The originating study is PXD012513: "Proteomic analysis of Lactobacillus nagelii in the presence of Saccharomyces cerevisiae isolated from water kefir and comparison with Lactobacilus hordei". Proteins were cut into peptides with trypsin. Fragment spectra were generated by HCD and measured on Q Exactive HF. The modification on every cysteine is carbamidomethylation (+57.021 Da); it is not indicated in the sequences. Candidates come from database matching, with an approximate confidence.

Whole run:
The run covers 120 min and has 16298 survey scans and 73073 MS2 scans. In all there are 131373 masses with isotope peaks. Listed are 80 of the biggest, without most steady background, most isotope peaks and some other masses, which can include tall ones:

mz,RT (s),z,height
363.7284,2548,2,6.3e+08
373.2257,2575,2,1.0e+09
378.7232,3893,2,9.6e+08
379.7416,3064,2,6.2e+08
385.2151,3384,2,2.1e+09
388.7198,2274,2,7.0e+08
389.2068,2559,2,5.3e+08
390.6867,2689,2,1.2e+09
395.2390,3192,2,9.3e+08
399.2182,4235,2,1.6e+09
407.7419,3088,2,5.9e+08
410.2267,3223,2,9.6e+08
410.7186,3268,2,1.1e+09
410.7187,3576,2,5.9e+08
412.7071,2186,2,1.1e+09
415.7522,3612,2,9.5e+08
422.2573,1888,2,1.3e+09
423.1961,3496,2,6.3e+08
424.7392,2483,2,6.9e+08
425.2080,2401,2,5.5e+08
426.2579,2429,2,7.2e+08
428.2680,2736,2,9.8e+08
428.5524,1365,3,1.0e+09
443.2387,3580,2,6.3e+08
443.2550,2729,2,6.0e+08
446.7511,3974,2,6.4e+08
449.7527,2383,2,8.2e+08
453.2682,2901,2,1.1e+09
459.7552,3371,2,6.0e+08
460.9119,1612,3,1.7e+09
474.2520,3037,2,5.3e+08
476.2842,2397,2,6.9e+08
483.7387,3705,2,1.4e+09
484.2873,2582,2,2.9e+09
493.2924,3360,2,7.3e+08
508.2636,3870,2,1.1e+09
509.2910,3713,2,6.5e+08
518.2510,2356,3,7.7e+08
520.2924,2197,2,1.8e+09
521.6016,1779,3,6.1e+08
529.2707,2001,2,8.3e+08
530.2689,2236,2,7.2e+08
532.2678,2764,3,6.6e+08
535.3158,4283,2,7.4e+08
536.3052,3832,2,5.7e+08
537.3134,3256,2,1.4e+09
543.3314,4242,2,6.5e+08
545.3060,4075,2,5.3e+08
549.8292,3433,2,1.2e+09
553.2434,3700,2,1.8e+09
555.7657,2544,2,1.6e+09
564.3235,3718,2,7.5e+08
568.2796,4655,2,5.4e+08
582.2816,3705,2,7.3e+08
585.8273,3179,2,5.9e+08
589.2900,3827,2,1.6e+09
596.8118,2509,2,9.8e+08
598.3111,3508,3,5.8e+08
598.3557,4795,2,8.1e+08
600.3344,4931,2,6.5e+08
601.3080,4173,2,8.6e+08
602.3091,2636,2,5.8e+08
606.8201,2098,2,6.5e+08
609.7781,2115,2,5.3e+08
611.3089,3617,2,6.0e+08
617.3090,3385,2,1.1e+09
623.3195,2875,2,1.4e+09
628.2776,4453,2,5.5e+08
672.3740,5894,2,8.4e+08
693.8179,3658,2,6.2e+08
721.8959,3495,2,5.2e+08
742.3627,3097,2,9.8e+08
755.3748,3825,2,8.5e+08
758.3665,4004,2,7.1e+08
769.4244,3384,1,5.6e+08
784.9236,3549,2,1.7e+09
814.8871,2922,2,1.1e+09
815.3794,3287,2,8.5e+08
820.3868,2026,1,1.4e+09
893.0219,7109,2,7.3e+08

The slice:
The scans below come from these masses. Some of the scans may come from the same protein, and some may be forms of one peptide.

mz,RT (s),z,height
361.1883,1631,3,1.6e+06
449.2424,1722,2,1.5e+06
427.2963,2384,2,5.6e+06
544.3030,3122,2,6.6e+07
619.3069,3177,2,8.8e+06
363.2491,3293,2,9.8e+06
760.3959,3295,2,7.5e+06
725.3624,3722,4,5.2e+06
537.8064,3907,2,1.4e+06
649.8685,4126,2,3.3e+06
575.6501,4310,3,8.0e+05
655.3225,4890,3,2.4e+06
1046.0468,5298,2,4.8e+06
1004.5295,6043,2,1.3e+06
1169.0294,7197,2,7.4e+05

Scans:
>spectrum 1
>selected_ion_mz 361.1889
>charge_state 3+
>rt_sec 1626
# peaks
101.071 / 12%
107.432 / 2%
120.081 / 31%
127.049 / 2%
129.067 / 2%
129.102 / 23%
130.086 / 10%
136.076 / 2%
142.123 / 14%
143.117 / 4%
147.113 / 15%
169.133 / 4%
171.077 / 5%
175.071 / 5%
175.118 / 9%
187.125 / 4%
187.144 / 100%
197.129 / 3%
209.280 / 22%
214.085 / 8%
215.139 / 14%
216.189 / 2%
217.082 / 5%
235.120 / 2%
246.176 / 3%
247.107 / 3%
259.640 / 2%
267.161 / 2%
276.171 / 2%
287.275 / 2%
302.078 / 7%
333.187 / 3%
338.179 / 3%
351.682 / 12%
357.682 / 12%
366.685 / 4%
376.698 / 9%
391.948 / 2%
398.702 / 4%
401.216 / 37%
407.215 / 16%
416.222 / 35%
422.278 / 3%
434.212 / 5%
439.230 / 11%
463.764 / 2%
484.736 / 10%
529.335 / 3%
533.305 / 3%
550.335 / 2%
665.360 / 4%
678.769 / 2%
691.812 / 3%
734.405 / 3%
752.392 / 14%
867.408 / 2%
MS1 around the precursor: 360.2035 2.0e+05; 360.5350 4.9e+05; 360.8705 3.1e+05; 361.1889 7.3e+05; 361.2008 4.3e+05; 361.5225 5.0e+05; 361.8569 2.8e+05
Assigned peaks: 101.071 is Imm-Q, 120.081 is Imm-F, 129.102 is y1-H2O, 130.086 is y1-NH3, 147.113 is y1, 187.144 is a2, 197.129 is b2-H2O, 215.139 is b2, 217.082 is internal TD, 267.161 is y4-NH3^2, 276.171 is internal FK, 333.187 is y5^2, 376.698 is y6^2, 422.278 is y3, 434.212 is y7^2, 484.736 is y8^2, 533.305 is y4-NH3, 550.335 is y4, 665.360 is y5, 752.392 is y6, 867.408 is y7
Rank 1: LTDSDQFKK (prob. 99%)

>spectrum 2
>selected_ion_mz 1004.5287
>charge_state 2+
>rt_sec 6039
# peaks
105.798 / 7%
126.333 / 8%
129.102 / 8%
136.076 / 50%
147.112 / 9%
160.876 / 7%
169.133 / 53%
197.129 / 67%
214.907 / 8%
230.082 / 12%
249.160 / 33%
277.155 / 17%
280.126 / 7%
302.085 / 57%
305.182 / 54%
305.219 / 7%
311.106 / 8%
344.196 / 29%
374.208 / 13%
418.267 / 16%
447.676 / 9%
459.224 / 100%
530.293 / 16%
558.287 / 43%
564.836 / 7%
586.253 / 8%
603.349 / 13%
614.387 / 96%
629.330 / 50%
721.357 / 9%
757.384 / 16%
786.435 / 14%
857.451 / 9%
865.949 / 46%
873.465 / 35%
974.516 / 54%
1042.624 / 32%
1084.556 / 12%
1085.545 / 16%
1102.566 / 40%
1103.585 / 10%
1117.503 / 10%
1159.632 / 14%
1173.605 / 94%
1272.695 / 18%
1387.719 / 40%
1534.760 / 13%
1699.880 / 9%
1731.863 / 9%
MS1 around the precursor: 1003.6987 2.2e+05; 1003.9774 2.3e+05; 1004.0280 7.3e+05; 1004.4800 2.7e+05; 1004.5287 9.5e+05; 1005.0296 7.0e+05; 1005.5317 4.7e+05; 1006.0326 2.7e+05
Assigned peaks: 129.102 is y1-H2O, 136.076 is Imm-Y, 147.112 is y1, 169.133 is internal PV-CO, 197.129 is internal PV, 249.160 is a2, 277.155 is b2, 305.182 is y3, 344.196 is internal PVF, 374.208 is b3, 418.267 is y4, 459.224 is internal PVFD, 614.387 is y6, 629.330 is internal PVFDVA, 786.435 is y8, 857.451 is y17-NH3^2, 865.949 is y17^2, 873.465 is y9, 974.516 is y10, 1084.556 is y11-H2O, 1085.545 is y11-NH3, 1102.566 is y11, 1173.605 is y12, 1272.695 is y13, 1387.719 is y14, 1534.760 is y15
Rank 1: YLPVFDVAQTSGDPVLSAK isolated at M+1 (prob. 99%)

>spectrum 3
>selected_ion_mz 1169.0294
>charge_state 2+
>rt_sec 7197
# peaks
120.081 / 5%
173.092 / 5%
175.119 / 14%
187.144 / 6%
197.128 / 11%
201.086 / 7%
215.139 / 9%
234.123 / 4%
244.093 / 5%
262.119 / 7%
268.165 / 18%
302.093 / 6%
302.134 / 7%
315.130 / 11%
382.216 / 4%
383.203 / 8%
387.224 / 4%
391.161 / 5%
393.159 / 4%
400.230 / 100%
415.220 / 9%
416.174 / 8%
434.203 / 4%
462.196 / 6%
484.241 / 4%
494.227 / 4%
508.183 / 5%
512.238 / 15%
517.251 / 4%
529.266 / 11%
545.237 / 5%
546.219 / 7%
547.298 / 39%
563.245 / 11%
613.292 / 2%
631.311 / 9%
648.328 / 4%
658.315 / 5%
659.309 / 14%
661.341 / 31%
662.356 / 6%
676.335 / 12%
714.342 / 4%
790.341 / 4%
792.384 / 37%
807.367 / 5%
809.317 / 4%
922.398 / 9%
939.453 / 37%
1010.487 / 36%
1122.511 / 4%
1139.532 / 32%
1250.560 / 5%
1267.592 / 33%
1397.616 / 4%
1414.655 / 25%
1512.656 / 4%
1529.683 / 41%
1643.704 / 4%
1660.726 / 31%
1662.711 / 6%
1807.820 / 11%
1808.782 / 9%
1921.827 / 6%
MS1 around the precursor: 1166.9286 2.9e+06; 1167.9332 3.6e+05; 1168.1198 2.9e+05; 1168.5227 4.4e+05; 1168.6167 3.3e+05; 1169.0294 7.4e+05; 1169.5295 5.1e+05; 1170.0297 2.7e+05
Assigned peaks: 120.081 is Imm-F, 173.092 is internal TA, 175.119 is y1, 187.144 is a2, 197.128 is b2-H2O, 201.086 is internal AE, 215.139 is b2, 234.123 is internal NF-CO, 244.093 is internal EN, 262.119 is internal NF, 268.165 is b3-H2O, 302.134 is internal TAE, 315.130 is internal AEN, 383.203 is y3-NH3, 387.224 is a4, 391.161 is internal ENF, 393.159 is internal NFM, 400.230 is y3, 415.220 is b4, 462.196 is internal AENF, 508.183 is internal NFMD, 512.238 is b5-NH3, 529.266 is b5, 547.298 is y4, 658.315 is b6-H2O, 659.309 is b6-NH3, 661.341 is y5, 676.335 is b6, 790.341 is b7-NH3, 792.384 is y6, 807.367 is b7, 922.398 is b8, 939.453 is y7, 1010.487 is y8, 1122.511 is y9-NH3, 1139.532 is y9, 1250.560 is y10-NH3, 1267.592 is y10, 1397.616 is b12, 1414.655 is y11, 1512.656 is y12-NH3, 1529.683 is y12, 1643.704 is y13-NH3, 1660.726 is y13, 1921.827 is y15
Rank 1: ITAENFMDFQEAFMNFPQR isolated at M+1 (prob. 99%)

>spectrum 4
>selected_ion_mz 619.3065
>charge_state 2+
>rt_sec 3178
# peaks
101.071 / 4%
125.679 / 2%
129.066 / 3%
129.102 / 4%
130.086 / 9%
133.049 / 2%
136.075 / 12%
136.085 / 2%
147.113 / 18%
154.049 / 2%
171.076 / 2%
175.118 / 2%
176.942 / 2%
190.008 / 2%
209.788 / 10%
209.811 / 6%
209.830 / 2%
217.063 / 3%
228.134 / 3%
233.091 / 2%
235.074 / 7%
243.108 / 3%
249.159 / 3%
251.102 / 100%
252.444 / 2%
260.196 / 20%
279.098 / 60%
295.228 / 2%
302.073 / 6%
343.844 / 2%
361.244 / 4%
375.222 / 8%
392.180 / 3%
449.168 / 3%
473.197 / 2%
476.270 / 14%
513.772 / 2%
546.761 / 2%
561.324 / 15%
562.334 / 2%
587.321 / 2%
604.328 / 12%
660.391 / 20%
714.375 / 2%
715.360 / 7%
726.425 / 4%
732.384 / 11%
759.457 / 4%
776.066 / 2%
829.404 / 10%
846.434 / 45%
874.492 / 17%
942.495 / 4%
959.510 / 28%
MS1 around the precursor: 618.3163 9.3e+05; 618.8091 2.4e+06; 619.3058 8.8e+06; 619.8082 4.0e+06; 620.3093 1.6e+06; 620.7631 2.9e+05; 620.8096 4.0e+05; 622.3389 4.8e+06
Assigned peaks: 101.071 is Imm-Q, 129.102 is y1-H2O, 130.086 is y1-NH3, 136.075 is Imm-Y, 147.113 is y1, 228.134 is internal LN, 243.108 is internal NQ, 251.102 is a2, 260.196 is y2, 279.098 is b2, 375.222 is y3, 392.180 is b3, 473.197 is internal QQTD, 476.270 is y4, 604.328 is y5, 714.375 is y6-H2O, 715.360 is y6-NH3, 732.384 is y6, 829.404 is y7-NH3, 846.434 is y7, 942.495 is y8-NH3, 959.510 is y8
Rank 1: DYLNQQTDLK (prob. 99%)
Further peaks fit a co-eluting peptide: GASM(ox)DVVAETIK (2+), giving 129.066 is b2, 361.244 is y3, 561.324 is y5, 660.391 is y6, 759.457 is y7

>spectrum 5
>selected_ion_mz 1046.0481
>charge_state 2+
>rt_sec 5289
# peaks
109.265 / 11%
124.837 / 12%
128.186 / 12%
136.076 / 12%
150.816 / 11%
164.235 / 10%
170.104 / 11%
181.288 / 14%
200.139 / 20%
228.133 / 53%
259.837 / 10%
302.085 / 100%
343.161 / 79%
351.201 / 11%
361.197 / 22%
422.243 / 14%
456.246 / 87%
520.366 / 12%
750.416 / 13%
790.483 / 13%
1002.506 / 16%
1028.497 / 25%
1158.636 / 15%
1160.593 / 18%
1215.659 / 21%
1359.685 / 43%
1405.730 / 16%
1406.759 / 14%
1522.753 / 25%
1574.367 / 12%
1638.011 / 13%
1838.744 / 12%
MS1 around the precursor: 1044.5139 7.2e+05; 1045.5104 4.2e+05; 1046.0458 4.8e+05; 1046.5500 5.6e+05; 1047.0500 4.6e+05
Assigned peaks: 136.076 is Imm-Y, 200.139 is a2, 228.133 is b2, 343.161 is b3, 351.201 is y3, 422.243 is y4, 456.246 is b4, 750.416 is y7, 1028.497 is b9-NH3, 1160.593 is y11, 1359.685 is y13, 1522.753 is y14
Rank 1: NIDLIYAQNPQATQVAGFK (prob. 99%)

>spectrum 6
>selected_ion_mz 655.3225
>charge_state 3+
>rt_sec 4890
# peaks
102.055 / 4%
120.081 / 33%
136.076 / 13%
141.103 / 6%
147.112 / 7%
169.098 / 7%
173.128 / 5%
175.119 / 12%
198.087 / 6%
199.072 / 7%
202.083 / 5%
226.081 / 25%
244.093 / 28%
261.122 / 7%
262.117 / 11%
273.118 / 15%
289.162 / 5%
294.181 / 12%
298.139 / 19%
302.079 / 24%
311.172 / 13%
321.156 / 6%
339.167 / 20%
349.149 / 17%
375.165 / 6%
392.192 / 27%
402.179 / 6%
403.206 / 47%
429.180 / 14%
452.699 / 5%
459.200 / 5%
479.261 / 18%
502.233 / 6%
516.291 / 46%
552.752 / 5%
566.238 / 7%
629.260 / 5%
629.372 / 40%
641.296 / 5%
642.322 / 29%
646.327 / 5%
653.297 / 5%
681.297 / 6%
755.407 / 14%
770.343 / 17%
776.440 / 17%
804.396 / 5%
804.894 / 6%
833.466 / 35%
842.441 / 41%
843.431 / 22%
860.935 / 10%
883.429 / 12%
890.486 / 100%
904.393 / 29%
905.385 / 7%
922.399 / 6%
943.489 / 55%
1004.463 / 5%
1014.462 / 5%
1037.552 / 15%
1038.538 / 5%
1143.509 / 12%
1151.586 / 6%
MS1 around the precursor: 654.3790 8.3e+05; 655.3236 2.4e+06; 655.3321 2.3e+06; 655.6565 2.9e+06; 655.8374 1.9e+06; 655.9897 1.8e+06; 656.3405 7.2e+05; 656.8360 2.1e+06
Assigned peaks: 102.055 is a1, 120.081 is Imm-F, 136.076 is Imm-Y, 147.112 is y1, 226.081 is b2-H2O, 244.093 is b2, 294.181 is y2, 339.167 is b3-H2O, 349.149 is internal YNA, 452.699 is b8-H2O^2, 479.261 is y4, 502.233 is b9-H2O^2, 552.752 is b10-H2O^2, 642.322 is y5, 755.407 is y6, 804.396 is y14^2, 804.894 is y14^2 13C, 842.441 is y7, 860.935 is y15^2, 904.393 is b8-H2O, 922.399 is b8, 943.489 is y8
Rank 1: ENLADHQNVTSLYNAFK (prob. 99%)

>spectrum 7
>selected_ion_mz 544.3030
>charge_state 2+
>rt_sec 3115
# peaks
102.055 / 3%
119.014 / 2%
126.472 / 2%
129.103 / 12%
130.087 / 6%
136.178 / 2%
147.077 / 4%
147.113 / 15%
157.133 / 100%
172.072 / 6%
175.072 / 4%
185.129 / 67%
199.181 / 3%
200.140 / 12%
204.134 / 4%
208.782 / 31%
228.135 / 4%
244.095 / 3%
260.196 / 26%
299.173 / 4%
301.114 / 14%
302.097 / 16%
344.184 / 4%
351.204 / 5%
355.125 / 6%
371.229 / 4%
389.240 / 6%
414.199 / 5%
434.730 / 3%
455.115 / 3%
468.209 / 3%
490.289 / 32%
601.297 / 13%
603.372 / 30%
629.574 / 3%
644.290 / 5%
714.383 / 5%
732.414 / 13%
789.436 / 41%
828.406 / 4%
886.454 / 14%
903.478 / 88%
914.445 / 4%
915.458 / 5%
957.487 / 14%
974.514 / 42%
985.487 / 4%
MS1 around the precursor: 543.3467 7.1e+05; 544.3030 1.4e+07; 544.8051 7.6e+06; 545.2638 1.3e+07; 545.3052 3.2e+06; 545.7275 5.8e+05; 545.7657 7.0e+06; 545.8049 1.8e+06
Assigned peaks: 102.055 is Imm-E, 129.103 is y1-H2O, 130.087 is y1-NH3, 147.113 is y1, 157.133 is a2, 172.072 is internal NG, 185.129 is b2, 260.196 is y2, 299.173 is b3, 301.114 is internal NGE, 344.184 is internal EIT, 371.229 is y3-H2O, 389.240 is y3, 414.199 is internal NGEI, 468.209 is b5-NH3, 490.289 is y4, 603.372 is y5, 732.414 is y6, 789.436 is y7, 828.406 is b8, 886.454 is y8-NH3, 903.478 is y8, 957.487 is y9-NH3, 974.514 is y9
Rank 1: LANGEITEIK (prob. 99%)
Further peaks fit a co-eluting peptide: SSSNISYFGK (2+), giving 175.072 is b2, 204.134 is y2, 351.204 is y3, 601.297 is y5, 714.383 is y6, 915.458 is y8

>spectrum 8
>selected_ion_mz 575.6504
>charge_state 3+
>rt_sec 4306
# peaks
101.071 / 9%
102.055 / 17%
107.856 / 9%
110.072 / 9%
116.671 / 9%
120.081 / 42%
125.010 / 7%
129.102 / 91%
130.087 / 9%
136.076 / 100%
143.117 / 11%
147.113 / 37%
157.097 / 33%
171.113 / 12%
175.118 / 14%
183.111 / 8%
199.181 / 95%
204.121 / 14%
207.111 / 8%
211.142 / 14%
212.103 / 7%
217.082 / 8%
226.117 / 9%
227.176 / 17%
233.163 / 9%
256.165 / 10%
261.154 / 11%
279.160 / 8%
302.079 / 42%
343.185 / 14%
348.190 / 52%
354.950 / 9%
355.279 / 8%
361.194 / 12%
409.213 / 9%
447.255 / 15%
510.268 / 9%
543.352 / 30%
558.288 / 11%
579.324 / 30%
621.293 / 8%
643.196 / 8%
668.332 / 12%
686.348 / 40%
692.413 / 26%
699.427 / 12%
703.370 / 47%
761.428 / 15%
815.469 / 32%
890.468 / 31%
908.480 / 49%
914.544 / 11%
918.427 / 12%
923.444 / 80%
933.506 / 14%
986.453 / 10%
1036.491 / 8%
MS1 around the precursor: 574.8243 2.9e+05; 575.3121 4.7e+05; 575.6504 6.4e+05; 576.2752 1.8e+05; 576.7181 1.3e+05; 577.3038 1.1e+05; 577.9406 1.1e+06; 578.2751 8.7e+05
Assigned peaks: 101.071 is Imm-Q, 102.055 is Imm-E, 110.072 is Imm-H, 129.102 is y1-H2O, 130.087 is y1-NH3, 143.117 is a2, 147.113 is y1, 171.113 is b2, 261.154 is y2, 343.185 is y6-H2O^2, 348.190 is y3, 447.255 is y4, 558.288 is y5-NH3, 579.324 is b6, 686.348 is y6-NH3, 692.413 is b7, 703.370 is y6, 761.428 is b8-H2O, 890.468 is b9-H2O, 908.480 is b9
Rank 1: AVIHSALSEIQQVSNK isolated at M+1 (prob. 99%)

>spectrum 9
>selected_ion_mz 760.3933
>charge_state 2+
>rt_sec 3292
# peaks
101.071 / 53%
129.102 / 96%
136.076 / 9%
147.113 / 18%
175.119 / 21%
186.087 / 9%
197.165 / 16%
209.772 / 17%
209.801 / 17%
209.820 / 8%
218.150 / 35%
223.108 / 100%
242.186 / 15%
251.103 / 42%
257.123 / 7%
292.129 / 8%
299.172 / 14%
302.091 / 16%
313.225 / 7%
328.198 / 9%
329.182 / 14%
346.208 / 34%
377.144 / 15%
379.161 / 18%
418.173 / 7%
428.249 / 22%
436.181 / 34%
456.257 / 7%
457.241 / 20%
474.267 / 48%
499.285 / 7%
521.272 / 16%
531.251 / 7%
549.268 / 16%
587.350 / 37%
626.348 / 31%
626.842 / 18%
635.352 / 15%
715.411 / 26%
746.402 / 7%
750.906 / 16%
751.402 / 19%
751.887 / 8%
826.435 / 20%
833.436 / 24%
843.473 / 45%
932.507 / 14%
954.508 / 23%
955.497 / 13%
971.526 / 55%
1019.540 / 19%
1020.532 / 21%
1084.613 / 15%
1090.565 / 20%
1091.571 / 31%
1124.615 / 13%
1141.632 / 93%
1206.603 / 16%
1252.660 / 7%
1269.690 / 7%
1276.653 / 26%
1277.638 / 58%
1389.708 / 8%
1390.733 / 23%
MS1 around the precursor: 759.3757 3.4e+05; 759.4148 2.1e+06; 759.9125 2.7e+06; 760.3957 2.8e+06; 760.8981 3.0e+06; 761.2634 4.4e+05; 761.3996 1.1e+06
Assigned peaks: 101.071 is Imm-Q, 129.102 is y1-H2O, 136.076 is Imm-Y, 147.113 is y1, 186.087 is internal QG, 218.150 is y2, 223.108 is a2, 251.103 is b2, 257.123 is internal QQ, 292.129 is internal YQ, 299.172 is internal QGL, 328.198 is y3-H2O, 329.182 is y3-NH3, 346.208 is y3, 379.161 is b3, 418.173 is b4-H2O, 436.181 is b4, 456.257 is y4-H2O, 457.241 is y4-NH3, 474.267 is y4, 521.272 is a5, 531.251 is b5-H2O, 549.268 is b5, 587.350 is y5, 626.842 is y11-NH3^2, 635.352 is y11^2, 715.411 is y6, 751.887 is precursor-NH3^2, 826.435 is y7-NH3, 843.473 is y7, 954.508 is y8-NH3, 971.526 is y8, 1084.613 is y9, 1124.615 is y10-NH3, 1141.632 is y10, 1252.660 is y11-NH3, 1269.690 is y11
Rank 1: SYQGLQQQIQQAK (prob. 99%)
Further peaks fit a co-eluting peptide: KLADASVSTVEIER (2+), giving 175.119 is y1, 242.186 is b2, 313.225 is b3, 428.249 is b4, 499.285 is b5, 746.402 is y6, 833.436 is y7, 932.507 is y8, 1019.540 is y9

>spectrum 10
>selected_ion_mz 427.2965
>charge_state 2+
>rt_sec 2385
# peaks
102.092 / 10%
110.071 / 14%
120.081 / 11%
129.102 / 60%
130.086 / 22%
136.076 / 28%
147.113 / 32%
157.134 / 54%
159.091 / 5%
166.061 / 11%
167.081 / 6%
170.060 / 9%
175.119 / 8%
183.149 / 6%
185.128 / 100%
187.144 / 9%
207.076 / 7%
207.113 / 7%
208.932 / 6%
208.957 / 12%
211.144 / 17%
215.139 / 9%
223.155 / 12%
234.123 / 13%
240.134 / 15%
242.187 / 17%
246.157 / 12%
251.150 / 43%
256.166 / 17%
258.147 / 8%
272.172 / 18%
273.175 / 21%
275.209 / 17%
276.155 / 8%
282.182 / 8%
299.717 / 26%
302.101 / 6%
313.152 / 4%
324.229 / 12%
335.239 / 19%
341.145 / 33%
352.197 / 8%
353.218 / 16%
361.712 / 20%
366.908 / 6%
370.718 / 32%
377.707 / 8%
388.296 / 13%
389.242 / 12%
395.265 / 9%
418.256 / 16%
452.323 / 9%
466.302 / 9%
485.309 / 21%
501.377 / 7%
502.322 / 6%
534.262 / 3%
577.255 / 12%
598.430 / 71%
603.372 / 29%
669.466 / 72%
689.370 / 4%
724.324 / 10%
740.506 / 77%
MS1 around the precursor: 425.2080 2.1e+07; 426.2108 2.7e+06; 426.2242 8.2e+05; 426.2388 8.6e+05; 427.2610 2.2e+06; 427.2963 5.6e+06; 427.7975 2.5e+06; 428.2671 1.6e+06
Assigned peaks: 129.102 is y1-H2O, 130.086 is y1-NH3, 147.113 is y1, 157.134 is a2, 183.149 is internal PI-CO, 185.128 is b2, 211.144 is internal PI, 240.134 is internal AAP, 242.187 is internal IK, 256.166 is b3, 275.209 is y2, 282.182 is internal API, 299.717 is y5^2, 324.229 is internal PII, 335.239 is y6^2, 353.218 is b4, 388.296 is y3, 395.265 is internal APII, 452.323 is internal PIIK, 466.302 is b5, 501.377 is y4, 598.430 is y5, 669.466 is y6, 740.506 is y7
Rank 1: IAAPIIKK (prob. 99%)

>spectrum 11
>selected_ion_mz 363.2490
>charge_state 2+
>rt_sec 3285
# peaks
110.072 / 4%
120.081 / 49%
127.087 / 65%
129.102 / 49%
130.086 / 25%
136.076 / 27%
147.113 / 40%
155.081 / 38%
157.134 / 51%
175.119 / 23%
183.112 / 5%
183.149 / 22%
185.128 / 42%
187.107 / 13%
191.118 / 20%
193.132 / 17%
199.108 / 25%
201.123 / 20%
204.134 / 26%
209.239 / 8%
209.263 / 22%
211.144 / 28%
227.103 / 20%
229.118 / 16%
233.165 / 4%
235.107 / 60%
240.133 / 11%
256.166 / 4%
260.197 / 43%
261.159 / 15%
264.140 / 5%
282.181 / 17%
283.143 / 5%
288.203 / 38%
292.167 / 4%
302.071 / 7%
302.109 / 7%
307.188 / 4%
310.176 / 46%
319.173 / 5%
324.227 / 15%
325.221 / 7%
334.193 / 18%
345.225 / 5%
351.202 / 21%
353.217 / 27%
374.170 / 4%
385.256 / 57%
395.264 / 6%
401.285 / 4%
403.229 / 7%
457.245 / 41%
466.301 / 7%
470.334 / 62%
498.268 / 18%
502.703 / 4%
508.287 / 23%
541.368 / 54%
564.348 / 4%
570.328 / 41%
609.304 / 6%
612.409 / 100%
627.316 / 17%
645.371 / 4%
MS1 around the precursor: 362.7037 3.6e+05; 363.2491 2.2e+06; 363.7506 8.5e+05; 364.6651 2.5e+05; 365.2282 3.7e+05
Relative to scan 10, this peptide measures about 128.09 Da lighter. Recurring here: that scan's b2, b3, b4, b5 and y1. Moved by the same mass: scan 10's y3 to 260.197 (y2 here), y5 to 470.334 (y4 here), y6 to 541.368 (y5 here), y7 to 612.409 (y6 here).
Assigned peaks: 129.102 is y1-H2O, 130.086 is y1-NH3, 147.113 is y1, 157.134 is a2, 185.128 is b2, 240.133 is internal AAP, 256.166 is b3, 260.197 is y2, 282.181 is internal API, 324.227 is internal PII, 325.221 is a4, 353.217 is b4, 395.264 is internal APII, 466.301 is b5, 470.334 is y4, 541.368 is y5, 612.409 is y6
Rank 1: IAAPIIK (prob. 99%)

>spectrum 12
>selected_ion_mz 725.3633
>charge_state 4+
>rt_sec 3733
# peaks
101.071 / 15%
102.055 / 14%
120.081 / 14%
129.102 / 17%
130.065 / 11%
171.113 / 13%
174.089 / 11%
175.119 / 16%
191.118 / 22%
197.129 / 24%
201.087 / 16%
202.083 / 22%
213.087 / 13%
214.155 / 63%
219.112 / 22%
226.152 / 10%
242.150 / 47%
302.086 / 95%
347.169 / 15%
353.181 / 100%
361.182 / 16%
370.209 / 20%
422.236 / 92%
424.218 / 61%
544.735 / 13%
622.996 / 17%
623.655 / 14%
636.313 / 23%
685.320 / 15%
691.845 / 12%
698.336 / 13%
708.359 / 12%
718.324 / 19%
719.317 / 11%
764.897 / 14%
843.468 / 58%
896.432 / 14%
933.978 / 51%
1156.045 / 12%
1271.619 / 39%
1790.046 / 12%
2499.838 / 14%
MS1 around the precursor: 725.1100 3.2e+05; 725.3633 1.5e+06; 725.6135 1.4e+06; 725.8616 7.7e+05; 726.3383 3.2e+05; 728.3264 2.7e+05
Assigned peaks: 101.071 is a1, 102.055 is Imm-E, 120.081 is Imm-F, 175.119 is y1, 191.118 is internal AF-CO, 201.087 is internal AE, 213.087 is internal PD, 214.155 is a2, 219.112 is internal AF, 242.150 is b2, 347.169 is internal QAF, 353.181 is b3-NH3, 370.209 is b3, 422.236 is y7^2, 424.218 is b4-NH3, 622.996 is y16^3, 636.313 is y11^2, 843.468 is y7, 933.978 is y16^2, 1271.619 is y11
Rank 1: QLQAFAEENPEIKQPDSEPDQSLKR isolated at M+1 (prob. 85%)

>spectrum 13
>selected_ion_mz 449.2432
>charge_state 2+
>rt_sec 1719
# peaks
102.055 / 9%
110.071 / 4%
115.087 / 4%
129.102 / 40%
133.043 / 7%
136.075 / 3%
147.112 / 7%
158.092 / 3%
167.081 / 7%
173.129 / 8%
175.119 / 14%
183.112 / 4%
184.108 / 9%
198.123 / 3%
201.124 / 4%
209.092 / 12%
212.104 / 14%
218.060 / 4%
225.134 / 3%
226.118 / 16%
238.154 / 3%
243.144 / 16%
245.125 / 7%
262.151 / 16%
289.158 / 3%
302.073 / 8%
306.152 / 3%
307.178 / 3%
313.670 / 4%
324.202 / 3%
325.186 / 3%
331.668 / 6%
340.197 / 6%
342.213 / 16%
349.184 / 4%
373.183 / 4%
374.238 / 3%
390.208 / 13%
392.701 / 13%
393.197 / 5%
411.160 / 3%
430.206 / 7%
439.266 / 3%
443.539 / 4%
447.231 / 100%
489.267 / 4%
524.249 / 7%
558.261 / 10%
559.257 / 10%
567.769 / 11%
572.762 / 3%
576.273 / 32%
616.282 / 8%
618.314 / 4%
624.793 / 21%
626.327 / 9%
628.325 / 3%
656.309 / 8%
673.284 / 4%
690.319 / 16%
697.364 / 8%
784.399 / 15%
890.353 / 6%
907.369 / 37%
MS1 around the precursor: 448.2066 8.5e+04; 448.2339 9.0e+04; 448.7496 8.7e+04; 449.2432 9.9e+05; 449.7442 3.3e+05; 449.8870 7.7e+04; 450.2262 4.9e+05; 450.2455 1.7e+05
Assigned peaks: 110.071 is Imm-H, 129.102 is y1-H2O, 147.112 is y1, 173.129 is a2, 183.112 is b2-H2O, 201.124 is b2, 243.144 is y2-H2O, 313.670 is y5^2, 349.184 is y6^2, 374.238 is y3, 392.701 is y7^2, 489.267 is y4, 524.249 is b5, 626.327 is y5, 697.364 is y6, 784.399 is y7
Rank 1: LSAHDLNK (prob. 90%)

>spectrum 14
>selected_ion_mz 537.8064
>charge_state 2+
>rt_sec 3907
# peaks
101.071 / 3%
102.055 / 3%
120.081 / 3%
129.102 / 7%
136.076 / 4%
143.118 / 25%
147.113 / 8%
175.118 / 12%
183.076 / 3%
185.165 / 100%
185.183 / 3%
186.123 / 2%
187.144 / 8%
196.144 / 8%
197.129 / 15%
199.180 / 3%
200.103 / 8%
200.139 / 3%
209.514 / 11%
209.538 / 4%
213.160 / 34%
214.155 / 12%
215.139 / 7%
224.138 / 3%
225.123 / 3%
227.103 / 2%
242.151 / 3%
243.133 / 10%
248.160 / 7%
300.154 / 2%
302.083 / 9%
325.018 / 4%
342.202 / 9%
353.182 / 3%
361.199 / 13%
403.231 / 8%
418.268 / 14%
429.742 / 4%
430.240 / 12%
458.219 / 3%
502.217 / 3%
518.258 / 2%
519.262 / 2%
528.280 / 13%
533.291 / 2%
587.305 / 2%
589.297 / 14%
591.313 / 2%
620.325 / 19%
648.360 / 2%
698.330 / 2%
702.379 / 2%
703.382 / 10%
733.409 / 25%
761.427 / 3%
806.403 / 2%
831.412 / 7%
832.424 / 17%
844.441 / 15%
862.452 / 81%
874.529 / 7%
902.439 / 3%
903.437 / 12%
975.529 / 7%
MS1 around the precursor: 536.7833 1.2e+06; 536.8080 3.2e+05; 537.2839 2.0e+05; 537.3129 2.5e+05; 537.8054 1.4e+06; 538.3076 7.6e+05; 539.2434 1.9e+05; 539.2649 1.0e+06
Assigned peaks: 102.055 is Imm-E, 129.102 is y1-H2O, 147.113 is y1, 185.165 is a2, 187.144 is internal LT-CO, 197.129 is internal LT-H2O, 213.160 is b2, 215.139 is internal LT, 225.123 is internal IE-H2O, 243.133 is internal IE, 248.160 is y2, 342.202 is b3, 418.268 is y4, 533.291 is y5, 620.325 is y6, 733.409 is y7, 844.441 is y8-H2O, 862.452 is y8, 975.529 is y9
Rank 1: VIELSDGLTK (prob. 99%)

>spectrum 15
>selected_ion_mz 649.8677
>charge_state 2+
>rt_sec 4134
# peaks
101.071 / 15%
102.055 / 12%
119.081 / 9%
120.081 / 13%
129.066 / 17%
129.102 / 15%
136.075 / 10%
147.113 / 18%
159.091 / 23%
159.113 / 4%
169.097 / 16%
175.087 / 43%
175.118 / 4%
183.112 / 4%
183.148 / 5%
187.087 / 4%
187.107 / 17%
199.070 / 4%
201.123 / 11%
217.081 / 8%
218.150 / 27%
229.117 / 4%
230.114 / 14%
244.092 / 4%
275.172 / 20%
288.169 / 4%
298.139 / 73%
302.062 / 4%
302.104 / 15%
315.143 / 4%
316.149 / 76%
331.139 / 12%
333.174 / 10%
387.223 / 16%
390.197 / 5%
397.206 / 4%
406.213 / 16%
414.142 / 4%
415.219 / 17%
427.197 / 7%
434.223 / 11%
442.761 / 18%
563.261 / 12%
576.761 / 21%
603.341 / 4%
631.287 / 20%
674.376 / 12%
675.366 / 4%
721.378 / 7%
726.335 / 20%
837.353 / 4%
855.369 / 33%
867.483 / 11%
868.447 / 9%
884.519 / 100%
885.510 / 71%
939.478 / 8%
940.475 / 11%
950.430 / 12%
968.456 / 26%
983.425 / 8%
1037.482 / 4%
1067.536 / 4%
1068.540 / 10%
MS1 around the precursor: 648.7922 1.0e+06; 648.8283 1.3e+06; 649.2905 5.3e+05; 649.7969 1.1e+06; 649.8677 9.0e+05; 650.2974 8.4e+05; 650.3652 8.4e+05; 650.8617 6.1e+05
Assigned peaks: 101.071 is internal GA-CO, 102.055 is Imm-E, 129.066 is internal GA, 129.102 is y1-H2O, 147.113 is y1, 159.113 is a2, 169.097 is b2-H2O, 187.107 is b2, 199.070 is internal SE-H2O, 201.123 is y2-NH3, 217.081 is internal SE, 218.150 is y2, 229.117 is internal EV, 275.172 is y3, 298.139 is b3-H2O, 316.149 is b3, 387.223 is a4, 397.206 is b4-H2O, 415.219 is b4, 442.761 is y9^2, 603.341 is y6, 674.376 is y7, 867.483 is y9-NH3, 884.519 is y9
Rank 1: VSEVPLATLNGAK (prob. 99%)

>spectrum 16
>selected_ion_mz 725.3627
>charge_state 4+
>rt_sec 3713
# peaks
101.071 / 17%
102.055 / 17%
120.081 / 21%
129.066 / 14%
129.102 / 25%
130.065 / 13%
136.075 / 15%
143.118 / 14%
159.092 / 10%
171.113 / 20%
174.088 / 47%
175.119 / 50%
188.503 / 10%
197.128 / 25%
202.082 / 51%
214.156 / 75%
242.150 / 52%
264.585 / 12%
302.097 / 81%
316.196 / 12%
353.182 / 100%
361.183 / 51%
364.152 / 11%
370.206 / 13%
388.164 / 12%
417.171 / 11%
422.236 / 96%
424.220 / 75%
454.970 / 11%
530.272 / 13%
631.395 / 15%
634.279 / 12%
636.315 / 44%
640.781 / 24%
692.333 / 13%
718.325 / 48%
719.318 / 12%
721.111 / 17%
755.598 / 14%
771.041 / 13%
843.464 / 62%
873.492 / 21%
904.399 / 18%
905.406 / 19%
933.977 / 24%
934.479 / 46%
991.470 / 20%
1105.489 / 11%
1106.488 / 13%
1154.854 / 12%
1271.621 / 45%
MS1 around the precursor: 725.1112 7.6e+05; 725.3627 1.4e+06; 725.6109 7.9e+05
Assigned peaks: 101.071 is a1, 102.055 is Imm-E, 120.081 is Imm-F, 175.119 is y1, 214.156 is a2, 242.150 is b2, 316.196 is y5^2, 353.182 is b3-NH3, 370.206 is b3, 422.236 is y7^2, 424.220 is b4-NH3, 530.272 is y9^2, 631.395 is y5, 636.315 is y11^2, 843.464 is y7, 933.977 is y16^2, 934.479 is y16^2 13C, 1271.621 is y11
Rank 1: QLQAFAEENPEIKQPDSEPDQSLKR isolated at M+1 (prob. 85%)

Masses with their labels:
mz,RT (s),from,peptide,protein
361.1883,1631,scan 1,LTDSDQFKK,N-terminal domain-containing protein (A0A3S6QS96)
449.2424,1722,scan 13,LSAHDLNK,a variant or close relative of N-terminal domain-containing protein (A0A3S6QS96)
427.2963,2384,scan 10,IAAPIIKK,N-terminal domain-containing protein (A0A3S6QS96)
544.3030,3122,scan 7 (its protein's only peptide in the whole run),LANGEITEIK,Uncharacterized protein (A0A3S6QVE8) (rests on one peptide)
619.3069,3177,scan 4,DYLNQQTDLK,N-terminal domain-containing protein (A0A3S6QS96)
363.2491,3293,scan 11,IAAPIIK,N-terminal domain-containing protein (A0A3S6QS96)
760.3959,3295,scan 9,SYQGLQQQIQQAK,N-terminal domain-containing protein (A0A3S6QS96)
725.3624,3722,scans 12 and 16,QLQAFAEENPEIKQPDSEPDQSLKR isolated at M+1,N-terminal domain-containing protein (A0A3S6QS96)
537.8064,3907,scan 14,VIELSDGLTK,N-terminal domain-containing protein (A0A3S6QS96)
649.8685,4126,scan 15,VSEVPLATLNGAK,N-terminal domain-containing protein (A0A3S6QS96)
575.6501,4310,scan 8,AVIHSALSEIQQVSNK isolated at M+1,N-terminal domain-containing protein (A0A3S6QS96)
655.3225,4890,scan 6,ENLADHQNVTSLYNAFK,N-terminal domain-containing protein (A0A3S6QS96)
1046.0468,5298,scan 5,NIDLIYAQNPQATQVAGFK,N-terminal domain-containing protein (A0A3S6QS96)
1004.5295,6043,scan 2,YLPVFDVAQTSGDPVLSAK isolated at M+1,a variant or close relative of N-terminal domain-containing protein (A0A3S6QS96)
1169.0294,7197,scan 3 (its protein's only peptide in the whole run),ITAENFMDFQEAFMNFPQR isolated at M+1,Uncharacterized protein (A0A3S6QVE8) (rests on one peptide)

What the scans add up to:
- Scans 1, 2, 4, 5, 6, 8, 9, 10, 11, 12, 13, 14, 15 and 16: 13 peptides of N-terminal domain-containing protein (BSQ49_12180, A0A3S6QS96, Liquorilactobacillus hordei) or of its close relatives.
- Scans 3 and 7: 2 peptides of Uncharacterized protein (BSQ49_08755, A0A3S6QVE8, Liquorilactobacillus hordei). These scans cover residues 12-40 of its 59 residues.